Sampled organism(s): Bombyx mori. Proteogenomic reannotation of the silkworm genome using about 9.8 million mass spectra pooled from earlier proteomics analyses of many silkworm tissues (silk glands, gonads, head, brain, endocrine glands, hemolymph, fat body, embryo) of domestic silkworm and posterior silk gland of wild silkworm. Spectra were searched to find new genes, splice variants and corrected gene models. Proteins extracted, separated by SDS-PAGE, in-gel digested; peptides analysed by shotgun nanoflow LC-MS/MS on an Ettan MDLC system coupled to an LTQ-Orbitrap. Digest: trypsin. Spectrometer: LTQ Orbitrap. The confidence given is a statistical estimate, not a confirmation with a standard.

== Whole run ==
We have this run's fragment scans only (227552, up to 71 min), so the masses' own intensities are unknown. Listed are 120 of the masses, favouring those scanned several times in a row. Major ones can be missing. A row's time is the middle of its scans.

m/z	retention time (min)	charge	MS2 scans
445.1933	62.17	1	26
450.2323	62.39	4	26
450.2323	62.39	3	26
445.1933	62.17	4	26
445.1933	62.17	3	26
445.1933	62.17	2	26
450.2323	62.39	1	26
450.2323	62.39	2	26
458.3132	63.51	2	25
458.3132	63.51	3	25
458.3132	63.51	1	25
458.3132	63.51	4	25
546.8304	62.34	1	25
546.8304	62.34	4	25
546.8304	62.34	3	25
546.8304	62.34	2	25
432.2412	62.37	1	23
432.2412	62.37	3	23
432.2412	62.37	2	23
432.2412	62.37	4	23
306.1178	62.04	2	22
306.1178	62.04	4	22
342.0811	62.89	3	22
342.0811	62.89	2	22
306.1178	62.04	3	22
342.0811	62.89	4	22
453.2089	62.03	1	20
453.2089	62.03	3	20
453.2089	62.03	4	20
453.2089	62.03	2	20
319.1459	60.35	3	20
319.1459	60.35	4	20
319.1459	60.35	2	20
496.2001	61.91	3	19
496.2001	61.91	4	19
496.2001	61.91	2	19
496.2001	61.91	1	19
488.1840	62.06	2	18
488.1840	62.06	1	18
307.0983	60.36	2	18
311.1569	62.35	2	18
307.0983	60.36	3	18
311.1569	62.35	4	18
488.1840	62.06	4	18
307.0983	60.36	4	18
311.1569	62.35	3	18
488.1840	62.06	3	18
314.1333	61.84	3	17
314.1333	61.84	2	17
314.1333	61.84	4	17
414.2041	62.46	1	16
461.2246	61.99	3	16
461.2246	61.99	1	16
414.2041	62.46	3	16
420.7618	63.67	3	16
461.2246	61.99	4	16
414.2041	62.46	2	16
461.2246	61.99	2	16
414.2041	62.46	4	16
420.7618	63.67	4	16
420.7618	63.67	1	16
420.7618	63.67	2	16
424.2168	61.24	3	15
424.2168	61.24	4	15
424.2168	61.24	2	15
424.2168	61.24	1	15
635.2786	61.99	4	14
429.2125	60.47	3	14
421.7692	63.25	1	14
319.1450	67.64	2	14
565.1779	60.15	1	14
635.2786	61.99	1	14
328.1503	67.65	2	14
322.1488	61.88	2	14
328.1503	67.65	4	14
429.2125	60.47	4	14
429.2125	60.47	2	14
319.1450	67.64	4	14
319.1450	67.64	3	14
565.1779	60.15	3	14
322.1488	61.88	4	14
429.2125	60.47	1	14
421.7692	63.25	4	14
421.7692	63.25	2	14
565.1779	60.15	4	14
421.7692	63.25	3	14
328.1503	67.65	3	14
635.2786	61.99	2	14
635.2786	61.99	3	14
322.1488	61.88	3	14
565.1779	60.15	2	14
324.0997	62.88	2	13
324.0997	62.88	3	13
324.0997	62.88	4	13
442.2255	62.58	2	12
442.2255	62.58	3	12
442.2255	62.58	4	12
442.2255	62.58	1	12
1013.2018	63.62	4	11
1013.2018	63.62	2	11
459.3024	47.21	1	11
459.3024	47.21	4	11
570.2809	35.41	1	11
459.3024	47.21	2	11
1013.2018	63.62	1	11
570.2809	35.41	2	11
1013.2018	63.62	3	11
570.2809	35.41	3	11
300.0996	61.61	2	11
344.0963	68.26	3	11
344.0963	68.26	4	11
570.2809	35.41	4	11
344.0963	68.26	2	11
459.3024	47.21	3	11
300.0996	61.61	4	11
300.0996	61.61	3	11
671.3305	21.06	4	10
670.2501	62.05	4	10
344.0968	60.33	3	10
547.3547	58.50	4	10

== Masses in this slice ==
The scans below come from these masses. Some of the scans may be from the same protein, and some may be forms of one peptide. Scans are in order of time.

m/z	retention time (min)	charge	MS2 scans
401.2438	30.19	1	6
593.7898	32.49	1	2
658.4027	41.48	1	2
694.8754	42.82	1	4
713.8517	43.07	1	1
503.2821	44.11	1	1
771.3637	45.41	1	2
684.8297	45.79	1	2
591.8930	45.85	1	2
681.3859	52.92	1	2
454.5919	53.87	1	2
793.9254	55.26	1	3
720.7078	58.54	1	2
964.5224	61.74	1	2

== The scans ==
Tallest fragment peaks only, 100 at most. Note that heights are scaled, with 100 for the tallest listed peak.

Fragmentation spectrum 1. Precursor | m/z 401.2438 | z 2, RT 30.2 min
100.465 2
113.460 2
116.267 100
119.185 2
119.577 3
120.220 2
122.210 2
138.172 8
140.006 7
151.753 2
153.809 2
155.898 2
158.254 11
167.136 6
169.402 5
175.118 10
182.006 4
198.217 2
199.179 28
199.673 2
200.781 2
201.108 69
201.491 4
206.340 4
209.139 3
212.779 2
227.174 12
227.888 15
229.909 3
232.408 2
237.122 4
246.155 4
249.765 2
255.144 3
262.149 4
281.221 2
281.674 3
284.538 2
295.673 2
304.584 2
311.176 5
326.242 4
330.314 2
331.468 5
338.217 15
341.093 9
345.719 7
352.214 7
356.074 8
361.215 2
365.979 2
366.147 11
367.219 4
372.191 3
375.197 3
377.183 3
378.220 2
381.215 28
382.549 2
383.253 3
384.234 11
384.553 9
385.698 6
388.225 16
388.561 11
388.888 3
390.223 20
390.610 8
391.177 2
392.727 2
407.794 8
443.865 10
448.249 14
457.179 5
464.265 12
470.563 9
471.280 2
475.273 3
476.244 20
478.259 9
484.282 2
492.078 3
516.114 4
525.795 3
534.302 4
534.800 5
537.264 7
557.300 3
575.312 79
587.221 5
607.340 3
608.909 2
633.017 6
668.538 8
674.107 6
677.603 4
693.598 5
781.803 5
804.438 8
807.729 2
Ion assignments:
| m/z | ion |
|---|---|
| 175.118 | y(1) |
| 246.155 | y(2) |
| 375.197 | y(3) |
| 476.244 | y(4) |
| 575.312 | y(5) |
| 227.174 | b(2) |
| 326.242 | b(3) |
| 557.300 | y(5)-H2O |
| 199.179 | a(2) |
| 392.727 | p-NH3^2 |
Candidates, best first:
1. LLVTQ[+0.9840]AR	98%
From: Proteasome subunit alpha type (Q1HQB7)

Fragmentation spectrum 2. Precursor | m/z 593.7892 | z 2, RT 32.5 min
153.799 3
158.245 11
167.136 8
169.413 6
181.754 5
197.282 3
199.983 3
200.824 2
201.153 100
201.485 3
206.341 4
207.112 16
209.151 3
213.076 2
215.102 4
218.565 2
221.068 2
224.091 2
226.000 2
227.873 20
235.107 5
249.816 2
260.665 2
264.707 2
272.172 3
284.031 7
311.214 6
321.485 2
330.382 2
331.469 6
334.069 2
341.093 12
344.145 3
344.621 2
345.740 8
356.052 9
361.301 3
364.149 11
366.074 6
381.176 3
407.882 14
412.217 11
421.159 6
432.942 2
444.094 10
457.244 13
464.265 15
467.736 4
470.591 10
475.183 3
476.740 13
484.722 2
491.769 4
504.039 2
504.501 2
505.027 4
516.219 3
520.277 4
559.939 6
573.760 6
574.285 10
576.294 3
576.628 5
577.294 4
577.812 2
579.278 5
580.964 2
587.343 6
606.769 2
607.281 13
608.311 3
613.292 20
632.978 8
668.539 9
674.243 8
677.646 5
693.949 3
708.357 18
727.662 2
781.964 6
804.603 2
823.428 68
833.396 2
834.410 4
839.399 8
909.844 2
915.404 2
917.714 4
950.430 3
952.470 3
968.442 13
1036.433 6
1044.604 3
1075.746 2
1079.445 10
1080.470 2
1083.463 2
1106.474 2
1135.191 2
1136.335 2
Ion assignments:
| m/z | ion |
|---|---|
| 272.172 | y(2) |
| 613.292 | y(5) |
| 823.428 | y(7) |
| 412.217 | y(7)^2 |
| 952.470 | y(8) |
| 476.740 | y(8)^2 |
| 235.107 | b(2) |
| 364.149 | b(3) |
| 574.285 | b(5) |
| 915.404 | b(8) |
| 467.736 | y(8)-H2O^2 |
| 207.112 | a(2) |
Candidates, best first:
1. SFEPLPDEPR	85%
From: Osiris 9 (101740726, A0A8R1WJD0)

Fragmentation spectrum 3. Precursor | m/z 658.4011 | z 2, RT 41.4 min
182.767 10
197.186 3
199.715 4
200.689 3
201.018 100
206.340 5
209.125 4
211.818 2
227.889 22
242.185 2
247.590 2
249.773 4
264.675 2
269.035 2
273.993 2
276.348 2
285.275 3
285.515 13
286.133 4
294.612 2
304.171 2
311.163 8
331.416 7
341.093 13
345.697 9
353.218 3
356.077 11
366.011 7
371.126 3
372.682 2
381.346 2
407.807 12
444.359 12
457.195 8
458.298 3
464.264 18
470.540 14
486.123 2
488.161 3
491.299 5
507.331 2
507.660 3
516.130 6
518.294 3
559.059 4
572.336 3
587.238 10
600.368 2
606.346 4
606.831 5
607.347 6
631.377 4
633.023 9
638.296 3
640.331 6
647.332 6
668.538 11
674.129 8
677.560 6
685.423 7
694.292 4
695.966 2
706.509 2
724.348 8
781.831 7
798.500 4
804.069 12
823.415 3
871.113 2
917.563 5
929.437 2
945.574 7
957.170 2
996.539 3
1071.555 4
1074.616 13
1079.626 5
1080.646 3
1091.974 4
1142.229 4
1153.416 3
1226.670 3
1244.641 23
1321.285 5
Ion assignments:
| m/z | ion |
|---|---|
| 458.298 | y(4) |
| 572.336 | y(5) |
| 685.423 | y(6) |
| 798.500 | y(7) |
| 945.574 | y(8) |
| 1074.616 | y(9) |
| 242.185 | b(2) |
| 518.294 | b(4) |
| 631.377 | b(5) |
| 353.218 | b(3)-H2O |
Candidates, best first:
1. LKEFIINPTLK	45%
2. LKEFIINPTIK	45%
From: Oligomycin sensitivity conferral protein (733114, Q1HPX3)

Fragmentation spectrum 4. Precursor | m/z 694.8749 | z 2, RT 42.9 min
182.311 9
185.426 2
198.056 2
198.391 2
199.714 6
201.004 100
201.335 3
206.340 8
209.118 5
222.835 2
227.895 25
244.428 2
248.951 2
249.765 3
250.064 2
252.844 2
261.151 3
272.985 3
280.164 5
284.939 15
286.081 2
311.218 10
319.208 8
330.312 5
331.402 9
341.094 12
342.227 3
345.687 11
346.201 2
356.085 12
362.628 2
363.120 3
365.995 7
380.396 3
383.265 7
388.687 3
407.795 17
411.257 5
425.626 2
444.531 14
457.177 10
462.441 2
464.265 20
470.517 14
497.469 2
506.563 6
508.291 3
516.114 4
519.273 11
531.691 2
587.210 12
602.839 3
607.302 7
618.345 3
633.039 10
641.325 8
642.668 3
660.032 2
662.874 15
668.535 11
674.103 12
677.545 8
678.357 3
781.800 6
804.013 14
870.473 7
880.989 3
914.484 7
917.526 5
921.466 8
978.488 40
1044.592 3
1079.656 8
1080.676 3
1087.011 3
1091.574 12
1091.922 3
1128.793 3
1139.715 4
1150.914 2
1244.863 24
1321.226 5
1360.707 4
Ion assignments:
| m/z | ion |
|---|---|
| 519.273 | y(5) |
| 618.345 | y(6) |
| 921.466 | y(9) |
| 978.488 | y(10) |
| 1091.574 | y(11) |
| 602.839 | y(12)^2 |
| 411.257 | b(4) |
| 870.473 | b(9) |
| 280.164 | b(3)-H2O |
| 383.265 | a(4) |
| 662.874 | p-CH4SO^2 |
Candidates, best first:
1. PSLIGGM[+15.9949]VVSIGDK	80%
From: Oligomycin sensitivity conferral protein (733114, Q1HPX3), if the peptide is right

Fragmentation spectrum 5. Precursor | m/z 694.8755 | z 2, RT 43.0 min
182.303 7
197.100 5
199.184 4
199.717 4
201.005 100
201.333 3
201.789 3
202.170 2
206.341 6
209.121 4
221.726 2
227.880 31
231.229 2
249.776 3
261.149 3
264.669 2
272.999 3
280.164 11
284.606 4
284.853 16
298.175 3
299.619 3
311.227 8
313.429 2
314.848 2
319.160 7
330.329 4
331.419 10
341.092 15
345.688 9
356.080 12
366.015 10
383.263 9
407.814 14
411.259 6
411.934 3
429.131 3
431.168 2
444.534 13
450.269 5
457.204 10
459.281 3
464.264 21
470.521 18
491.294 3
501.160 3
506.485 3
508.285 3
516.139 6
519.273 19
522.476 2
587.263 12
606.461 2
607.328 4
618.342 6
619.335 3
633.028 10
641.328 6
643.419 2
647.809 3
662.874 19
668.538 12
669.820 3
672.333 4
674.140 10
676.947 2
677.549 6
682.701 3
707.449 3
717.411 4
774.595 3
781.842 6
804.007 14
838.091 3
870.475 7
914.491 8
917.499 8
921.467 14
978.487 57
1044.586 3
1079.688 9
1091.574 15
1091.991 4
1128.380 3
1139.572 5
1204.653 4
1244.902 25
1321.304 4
Ion assignments:
| m/z | ion |
|---|---|
| 319.160 | y(3) |
| 519.273 | y(5) |
| 618.342 | y(6) |
| 717.411 | y(7) |
| 921.467 | y(9) |
| 978.487 | y(10) |
| 1091.574 | y(11) |
| 1204.653 | y(12) |
| 298.175 | b(3) |
| 411.259 | b(4) |
| 672.333 | b(7) |
| 870.475 | b(9) |
| 914.491 | y(10)-CH4SO |
| 280.164 | b(3)-H2O |
| 450.269 | b(5)-H2O |
| 383.263 | a(4) |
| 662.874 | p-CH4SO^2 |
Candidates, best first:
1. PSLIGGM[+15.9949]VVSIGDK	99%
From: Oligomycin sensitivity conferral protein (733114, Q1HPX3)

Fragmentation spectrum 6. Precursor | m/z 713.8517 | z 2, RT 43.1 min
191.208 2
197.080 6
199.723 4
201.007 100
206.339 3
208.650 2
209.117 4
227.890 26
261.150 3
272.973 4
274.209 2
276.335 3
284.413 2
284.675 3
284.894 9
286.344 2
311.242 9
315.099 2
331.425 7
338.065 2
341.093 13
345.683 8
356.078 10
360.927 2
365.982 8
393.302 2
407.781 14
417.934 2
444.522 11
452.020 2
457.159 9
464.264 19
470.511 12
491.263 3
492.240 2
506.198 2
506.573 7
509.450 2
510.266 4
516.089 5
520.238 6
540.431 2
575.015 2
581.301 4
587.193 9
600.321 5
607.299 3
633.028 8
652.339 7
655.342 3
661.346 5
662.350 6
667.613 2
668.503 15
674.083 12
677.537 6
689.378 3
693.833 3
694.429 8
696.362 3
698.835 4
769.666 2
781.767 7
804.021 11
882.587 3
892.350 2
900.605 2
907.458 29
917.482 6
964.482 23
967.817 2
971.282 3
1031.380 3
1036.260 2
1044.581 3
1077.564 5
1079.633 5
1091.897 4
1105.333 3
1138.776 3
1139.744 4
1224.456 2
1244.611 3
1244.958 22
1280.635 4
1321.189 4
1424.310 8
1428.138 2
Ion assignments:
| m/z | ion |
|---|---|
| 510.266 | y(4) |
| 581.301 | y(5) |
| 652.339 | y(6) |
| 907.458 | y(9) |
| 964.482 | y(10) |
| 1077.564 | y(11) |
| 520.238 | b(5) |
| 492.240 | a(5) |
Candidates, best first:
1. GYELGPSAAASFTR	85%
From: Proteasome subunit beta (A0A8R2ALT7)

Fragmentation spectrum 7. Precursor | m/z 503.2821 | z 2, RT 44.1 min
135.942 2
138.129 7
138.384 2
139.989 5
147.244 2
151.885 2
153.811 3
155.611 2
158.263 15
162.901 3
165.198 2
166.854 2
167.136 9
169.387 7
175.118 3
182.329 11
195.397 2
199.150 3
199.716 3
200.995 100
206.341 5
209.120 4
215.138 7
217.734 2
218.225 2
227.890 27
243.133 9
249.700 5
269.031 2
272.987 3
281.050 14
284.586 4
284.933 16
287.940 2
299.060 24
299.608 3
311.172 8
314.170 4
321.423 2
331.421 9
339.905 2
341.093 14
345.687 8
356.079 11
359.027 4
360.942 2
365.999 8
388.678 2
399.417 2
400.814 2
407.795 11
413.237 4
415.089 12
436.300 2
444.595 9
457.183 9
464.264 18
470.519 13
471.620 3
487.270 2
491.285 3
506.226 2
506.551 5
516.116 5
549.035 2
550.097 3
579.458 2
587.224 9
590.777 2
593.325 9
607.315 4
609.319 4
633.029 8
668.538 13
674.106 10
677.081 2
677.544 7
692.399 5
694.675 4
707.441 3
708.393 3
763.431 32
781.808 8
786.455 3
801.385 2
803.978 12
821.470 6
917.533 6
Ion assignments: no assignments
Candidates, best first: unidentified

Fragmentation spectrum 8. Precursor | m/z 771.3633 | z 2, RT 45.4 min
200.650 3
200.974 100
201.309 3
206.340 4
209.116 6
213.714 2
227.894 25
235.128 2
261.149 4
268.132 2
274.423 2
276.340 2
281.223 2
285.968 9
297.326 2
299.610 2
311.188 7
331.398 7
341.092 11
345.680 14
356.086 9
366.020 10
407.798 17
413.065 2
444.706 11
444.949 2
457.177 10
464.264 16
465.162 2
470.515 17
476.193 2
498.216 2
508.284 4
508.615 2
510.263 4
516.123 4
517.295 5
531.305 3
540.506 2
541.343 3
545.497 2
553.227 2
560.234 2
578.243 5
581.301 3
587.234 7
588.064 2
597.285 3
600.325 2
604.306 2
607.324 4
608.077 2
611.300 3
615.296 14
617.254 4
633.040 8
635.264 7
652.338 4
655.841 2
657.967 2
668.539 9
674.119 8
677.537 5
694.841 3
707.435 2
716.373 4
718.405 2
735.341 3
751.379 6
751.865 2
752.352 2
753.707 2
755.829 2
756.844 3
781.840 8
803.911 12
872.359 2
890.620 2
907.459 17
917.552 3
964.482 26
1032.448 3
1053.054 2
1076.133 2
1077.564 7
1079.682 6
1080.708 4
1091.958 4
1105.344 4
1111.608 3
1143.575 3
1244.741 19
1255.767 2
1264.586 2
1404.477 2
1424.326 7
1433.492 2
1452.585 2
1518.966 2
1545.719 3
Compared with scan 6, the neutral mass is about 115.02 Da heavier. Recurring here: that scan's y(4), y(5), y(6), y(9), y(10) and y(11). Shifted by that mass: scan 6's b(5) to 635.264 (b(6) here).
Ion assignments:
| m/z | ion |
|---|---|
| 510.263 | y(4) |
| 581.301 | y(5) |
| 652.338 | y(6) |
| 907.459 | y(9) |
| 964.482 | y(10) |
| 1077.564 | y(11) |
| 465.162 | b(4) |
| 578.243 | b(5) |
| 635.264 | b(6) |
| 560.234 | b(5)-H2O |
| 617.254 | b(6)-H2O |
Candidates, best first:
1. N[+0.9840]GYELGPSAAASFTR	85%
From: Proteasome subunit beta (A0A8R2ALT7)

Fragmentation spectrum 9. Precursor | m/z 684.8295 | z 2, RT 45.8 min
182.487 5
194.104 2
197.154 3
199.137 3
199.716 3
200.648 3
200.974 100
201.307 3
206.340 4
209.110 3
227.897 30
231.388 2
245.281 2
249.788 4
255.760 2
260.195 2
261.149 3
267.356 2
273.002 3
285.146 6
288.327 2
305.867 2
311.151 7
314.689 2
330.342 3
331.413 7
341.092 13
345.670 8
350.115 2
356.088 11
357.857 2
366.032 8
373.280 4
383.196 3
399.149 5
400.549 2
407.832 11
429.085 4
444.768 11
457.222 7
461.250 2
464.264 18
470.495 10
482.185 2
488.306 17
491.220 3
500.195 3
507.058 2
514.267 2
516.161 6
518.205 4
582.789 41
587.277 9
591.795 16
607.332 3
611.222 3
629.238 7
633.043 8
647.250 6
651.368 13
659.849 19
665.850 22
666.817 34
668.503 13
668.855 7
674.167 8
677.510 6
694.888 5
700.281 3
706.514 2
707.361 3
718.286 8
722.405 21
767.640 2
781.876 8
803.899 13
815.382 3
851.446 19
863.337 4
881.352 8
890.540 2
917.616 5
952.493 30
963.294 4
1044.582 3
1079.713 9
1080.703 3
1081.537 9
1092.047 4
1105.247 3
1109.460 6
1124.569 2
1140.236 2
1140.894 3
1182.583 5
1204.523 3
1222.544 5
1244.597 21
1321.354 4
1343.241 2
Ion assignments:
| m/z | ion |
|---|---|
| 260.195 | y(2) |
| 373.280 | y(3) |
| 488.306 | y(4) |
| 651.368 | y(5) |
| 722.405 | y(6) |
| 851.446 | y(7) |
| 952.493 | y(8) |
| 1081.537 | y(9) |
| 1182.583 | y(10) |
| 591.795 | y(10)^2 |
| 518.205 | b(5) |
| 647.250 | b(6) |
| 718.286 | b(7) |
| 881.352 | b(8) |
| 1109.460 | b(10) |
| 1222.544 | b(11) |
| 582.789 | y(10)-H2O^2 |
| 399.149 | b(4)-H2O |
| 500.195 | b(5)-H2O |
| 629.238 | b(6)-H2O |
| 700.281 | b(7)-H2O |
| 863.337 | b(8)-H2O |
| 1204.523 | b(11)-H2O |
Candidates, best first:
1. DATETEAYDILK	99%
From: Proteasome subunit beta (A0A8R2ALT7)

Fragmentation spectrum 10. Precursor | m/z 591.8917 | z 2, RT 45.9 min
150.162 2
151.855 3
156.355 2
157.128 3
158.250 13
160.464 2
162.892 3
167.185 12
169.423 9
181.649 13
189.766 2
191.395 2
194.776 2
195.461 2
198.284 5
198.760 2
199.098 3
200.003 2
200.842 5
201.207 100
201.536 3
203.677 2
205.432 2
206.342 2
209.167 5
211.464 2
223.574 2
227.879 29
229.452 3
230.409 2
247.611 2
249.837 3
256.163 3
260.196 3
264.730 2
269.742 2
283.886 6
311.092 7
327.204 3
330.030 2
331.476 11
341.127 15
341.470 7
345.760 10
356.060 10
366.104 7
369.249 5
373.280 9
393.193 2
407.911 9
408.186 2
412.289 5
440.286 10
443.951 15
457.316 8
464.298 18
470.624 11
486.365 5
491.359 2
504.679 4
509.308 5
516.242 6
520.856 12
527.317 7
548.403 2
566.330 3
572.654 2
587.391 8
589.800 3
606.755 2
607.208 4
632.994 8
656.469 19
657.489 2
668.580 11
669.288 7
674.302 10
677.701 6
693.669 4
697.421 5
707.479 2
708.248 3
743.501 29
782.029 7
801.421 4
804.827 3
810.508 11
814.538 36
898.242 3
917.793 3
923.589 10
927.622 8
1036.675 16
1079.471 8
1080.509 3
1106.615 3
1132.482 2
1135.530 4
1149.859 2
Ion assignments:
| m/z | ion |
|---|---|
| 260.196 | y(2) |
| 373.280 | y(3) |
| 486.365 | y(4) |
| 656.469 | y(6) |
| 743.501 | y(7) |
| 814.538 | y(8) |
| 927.622 | y(9) |
| 520.856 | y(10)^2 |
| 256.163 | b(3) |
| 369.249 | b(4) |
| 440.286 | b(5) |
| 527.317 | b(6) |
| 697.421 | b(8) |
| 810.508 | b(9) |
| 923.589 | b(10) |
| 1036.675 | b(11) |
| 509.308 | b(6)-H2O |
| 566.330 | b(7)-H2O |
| 412.289 | a(5) |
Candidates, best first:
1. AALLASGLILLK	99%
From: Osiris 9 (101740726, A0A8R1WJD0)

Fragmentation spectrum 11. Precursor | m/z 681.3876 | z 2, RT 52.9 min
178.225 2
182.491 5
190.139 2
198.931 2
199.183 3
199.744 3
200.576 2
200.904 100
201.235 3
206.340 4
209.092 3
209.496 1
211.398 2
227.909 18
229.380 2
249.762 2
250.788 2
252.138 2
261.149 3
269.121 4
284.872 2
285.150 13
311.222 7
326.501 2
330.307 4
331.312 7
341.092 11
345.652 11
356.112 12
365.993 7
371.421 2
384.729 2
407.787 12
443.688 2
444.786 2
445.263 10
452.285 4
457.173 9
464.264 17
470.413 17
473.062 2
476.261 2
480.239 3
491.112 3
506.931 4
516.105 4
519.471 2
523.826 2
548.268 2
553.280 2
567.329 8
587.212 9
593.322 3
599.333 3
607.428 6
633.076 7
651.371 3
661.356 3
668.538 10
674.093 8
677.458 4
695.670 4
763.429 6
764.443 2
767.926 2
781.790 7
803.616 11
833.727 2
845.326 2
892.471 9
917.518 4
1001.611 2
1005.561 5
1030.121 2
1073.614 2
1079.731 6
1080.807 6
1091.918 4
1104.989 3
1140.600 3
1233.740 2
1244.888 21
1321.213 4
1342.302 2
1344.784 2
Ion assignments:
| m/z | ion |
|---|---|
| 480.239 | y(4) |
| 593.322 | y(5) |
| 763.429 | y(7) |
| 892.471 | y(8) |
| 1005.561 | y(9) |
| 567.329 | y(10)^2 |
| 599.333 | b(5) |
| 452.285 | b(4)-H2O |
Candidates, best first:
1. LDKLEAVIN[+0.9840]AFK	50%
From: Oligomycin sensitivity conferral protein (733114, Q1HPX3), if the peptide is right

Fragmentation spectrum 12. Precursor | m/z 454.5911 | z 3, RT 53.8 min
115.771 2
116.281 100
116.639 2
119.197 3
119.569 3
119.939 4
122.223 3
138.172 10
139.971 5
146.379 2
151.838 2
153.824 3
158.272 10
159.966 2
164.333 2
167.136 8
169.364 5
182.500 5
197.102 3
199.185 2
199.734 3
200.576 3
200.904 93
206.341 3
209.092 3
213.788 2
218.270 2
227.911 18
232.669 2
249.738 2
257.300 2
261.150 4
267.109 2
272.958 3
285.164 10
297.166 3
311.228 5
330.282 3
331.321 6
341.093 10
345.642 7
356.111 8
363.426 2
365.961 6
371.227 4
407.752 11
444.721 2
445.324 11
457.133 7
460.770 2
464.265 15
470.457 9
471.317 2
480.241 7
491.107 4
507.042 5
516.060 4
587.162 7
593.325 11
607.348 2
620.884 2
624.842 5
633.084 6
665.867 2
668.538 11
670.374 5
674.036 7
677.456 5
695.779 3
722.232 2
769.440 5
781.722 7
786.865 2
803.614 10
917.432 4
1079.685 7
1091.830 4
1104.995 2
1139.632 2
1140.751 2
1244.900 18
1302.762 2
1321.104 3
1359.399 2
Ion assignments: no assignments
Candidates, best first: unidentified

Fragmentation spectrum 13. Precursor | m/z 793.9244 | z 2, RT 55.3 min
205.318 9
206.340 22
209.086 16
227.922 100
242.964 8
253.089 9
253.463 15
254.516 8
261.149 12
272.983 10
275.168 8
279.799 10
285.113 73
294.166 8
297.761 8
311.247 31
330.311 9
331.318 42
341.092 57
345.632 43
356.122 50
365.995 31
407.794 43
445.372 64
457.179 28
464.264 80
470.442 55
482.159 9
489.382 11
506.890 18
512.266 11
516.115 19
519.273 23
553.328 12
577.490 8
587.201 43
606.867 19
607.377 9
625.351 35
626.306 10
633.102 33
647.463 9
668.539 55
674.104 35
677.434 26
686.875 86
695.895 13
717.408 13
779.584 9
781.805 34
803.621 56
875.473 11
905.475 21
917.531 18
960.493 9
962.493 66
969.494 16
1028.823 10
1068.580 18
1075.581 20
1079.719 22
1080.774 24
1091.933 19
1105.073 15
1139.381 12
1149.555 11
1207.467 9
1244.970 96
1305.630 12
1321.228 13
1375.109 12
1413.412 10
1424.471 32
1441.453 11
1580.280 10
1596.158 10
Against scan 5, this peptide measures about 198.10 Da heavier. The peaks in common include scan 5's y(5) and y(7). Moved by the same mass: that scan's b(9) to 1068.580 (b(11) here).
Ion assignments:
| m/z | ion |
|---|---|
| 519.273 | y(5) |
| 717.408 | y(7) |
| 905.475 | y(9) |
| 962.493 | y(10) |
| 1075.581 | y(11) |
| 686.875 | y(14)^2 |
| 512.266 | b(5) |
| 625.351 | b(6) |
| 969.494 | b(10) |
| 1068.580 | b(11) |
Candidates, best first:
1. VDPSLIGGMVVSIGDK	90%
From: Oligomycin sensitivity conferral protein (733114, Q1HPX3)

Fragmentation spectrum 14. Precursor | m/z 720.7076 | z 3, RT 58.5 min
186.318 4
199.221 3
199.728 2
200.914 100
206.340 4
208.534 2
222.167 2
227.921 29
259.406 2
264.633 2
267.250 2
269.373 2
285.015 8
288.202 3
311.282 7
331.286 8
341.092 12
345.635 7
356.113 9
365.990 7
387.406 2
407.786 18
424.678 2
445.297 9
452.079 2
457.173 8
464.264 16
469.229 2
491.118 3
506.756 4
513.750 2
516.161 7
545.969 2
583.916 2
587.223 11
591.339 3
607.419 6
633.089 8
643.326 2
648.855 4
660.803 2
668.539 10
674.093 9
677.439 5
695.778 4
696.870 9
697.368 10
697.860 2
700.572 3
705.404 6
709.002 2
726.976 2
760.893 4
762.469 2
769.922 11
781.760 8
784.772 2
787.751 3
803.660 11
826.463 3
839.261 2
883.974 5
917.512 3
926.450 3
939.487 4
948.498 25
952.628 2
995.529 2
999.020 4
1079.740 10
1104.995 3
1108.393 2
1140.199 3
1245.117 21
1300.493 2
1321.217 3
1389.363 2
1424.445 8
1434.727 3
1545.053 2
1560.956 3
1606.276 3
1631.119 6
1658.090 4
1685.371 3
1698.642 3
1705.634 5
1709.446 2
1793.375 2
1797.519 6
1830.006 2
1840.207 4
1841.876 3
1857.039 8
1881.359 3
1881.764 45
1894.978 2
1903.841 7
Ion assignments:
| m/z | ion |
|---|---|
| 591.339 | y(11)^2 |
| 648.855 | y(12)^2 |
| 705.404 | y(13)^2 |
| 769.922 | y(14)^2 |
| 826.463 | y(15)^2 |
| 883.974 | y(16)^2 |
| 948.498 | y(17)^2 |
| 999.020 | y(18)^2 |
| 939.487 | y(17)-H2O^2 |
Candidates, best first:
1. YTEDLELDDAVHTAILTLK	85%
From: Proteasome subunit alpha type (Q1HQB7)

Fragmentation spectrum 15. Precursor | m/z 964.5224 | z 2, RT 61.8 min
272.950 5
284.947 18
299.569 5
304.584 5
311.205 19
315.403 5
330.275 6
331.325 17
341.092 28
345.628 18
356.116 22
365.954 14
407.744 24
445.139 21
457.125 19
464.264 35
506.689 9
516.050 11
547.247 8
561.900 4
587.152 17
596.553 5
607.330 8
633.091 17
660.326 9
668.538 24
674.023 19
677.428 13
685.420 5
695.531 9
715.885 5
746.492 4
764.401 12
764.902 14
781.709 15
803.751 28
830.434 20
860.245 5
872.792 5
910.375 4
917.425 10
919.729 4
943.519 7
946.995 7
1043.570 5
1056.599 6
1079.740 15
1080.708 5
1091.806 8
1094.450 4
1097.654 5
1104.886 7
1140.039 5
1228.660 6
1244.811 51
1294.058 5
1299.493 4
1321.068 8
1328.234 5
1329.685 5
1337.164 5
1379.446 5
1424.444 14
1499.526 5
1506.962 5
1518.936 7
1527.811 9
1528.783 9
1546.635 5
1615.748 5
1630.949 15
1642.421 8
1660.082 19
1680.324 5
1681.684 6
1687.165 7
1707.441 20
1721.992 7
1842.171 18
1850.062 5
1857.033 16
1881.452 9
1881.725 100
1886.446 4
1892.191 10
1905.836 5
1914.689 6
Ion assignments:
| m/z | ion |
|---|---|
| 547.247 | y(5) |
| 660.326 | y(6) |
| 830.434 | y(8) |
| 943.519 | y(9) |
| 1056.599 | y(10) |
| 1228.660 | y(12) |
| 1329.685 | y(13) |
| 715.885 | y(14)^2 |
| 1527.811 | y(15) |
| 764.401 | y(15)^2 |
| 764.902 | y(15)^2 M+1 |
Candidates, best first:
1. ISLSPTTGN[+0.9840]LLGLLAEN[+0.9840]GR	90%
From: Oligomycin sensitivity conferral protein (733114, Q1HPX3)

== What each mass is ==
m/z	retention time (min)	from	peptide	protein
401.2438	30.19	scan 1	LLVTQ[+0.9840]AR	Proteasome subunit alpha type (Q1HQB7)
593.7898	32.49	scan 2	SFEPLPDEPR	Osiris 9 (A0A8R1WJD0)
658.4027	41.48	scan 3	LKEFIINPTLK (I or L uncertain)	Oligomycin sensitivity conferral protein (Q1HPX3)
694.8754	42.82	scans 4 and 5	PSLIGGM[+15.9949]VVSIGDK	Oligomycin sensitivity conferral protein (Q1HPX3)
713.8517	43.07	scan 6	GYELGPSAAASFTR	Proteasome subunit beta (A0A8R2ALT7)
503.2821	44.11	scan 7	unknown	-
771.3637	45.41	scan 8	N[+0.9840]GYELGPSAAASFTR	Proteasome subunit beta (A0A8R2ALT7)
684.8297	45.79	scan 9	DATETEAYDILK	Proteasome subunit beta (A0A8R2ALT7)
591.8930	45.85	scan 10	AALLASGLILLK	Osiris 9 (A0A8R1WJD0)
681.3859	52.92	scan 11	LDKLEAVIN[+0.9840]AFK (uncertain)	Oligomycin sensitivity conferral protein (Q1HPX3), if the peptide is right
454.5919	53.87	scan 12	unknown	-
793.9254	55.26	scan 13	VDPSLIGGMVVSIGDK	Oligomycin sensitivity conferral protein (Q1HPX3)
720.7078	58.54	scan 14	YTEDLELDDAVHTAILTLK	Proteasome subunit alpha type (Q1HQB7)
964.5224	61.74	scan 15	ISLSPTTGN[+0.9840]LLGLLAEN[+0.9840]GR	Oligomycin sensitivity conferral protein (Q1HPX3)

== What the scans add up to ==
- Scans 1 and 14: 2 peptides of Proteasome subunit alpha type (Q1HQB7). These scans cover residues 85-91 and 178-196 of its 234 residues.
- Scans 2 and 10: 2 peptides of Osiris 9 (101740726, A0A8R1WJD0). These scans cover residues 77-86 and 173-184 of its 239 residues.
- Scans 3, 5, 13 and 15: 4 peptides of Oligomycin sensitivity conferral protein (733114, Q1HPX3). These scans cover residues 70-80, 95-113 and 173-188 of its 209 residues. Scans 4 and 11 may belong here too.
- Scans 6, 8 and 9: 3 peptides of Proteasome subunit beta (A0A8R2ALT7). These scans cover residues 76-90 and 155-166 of its 205 residues.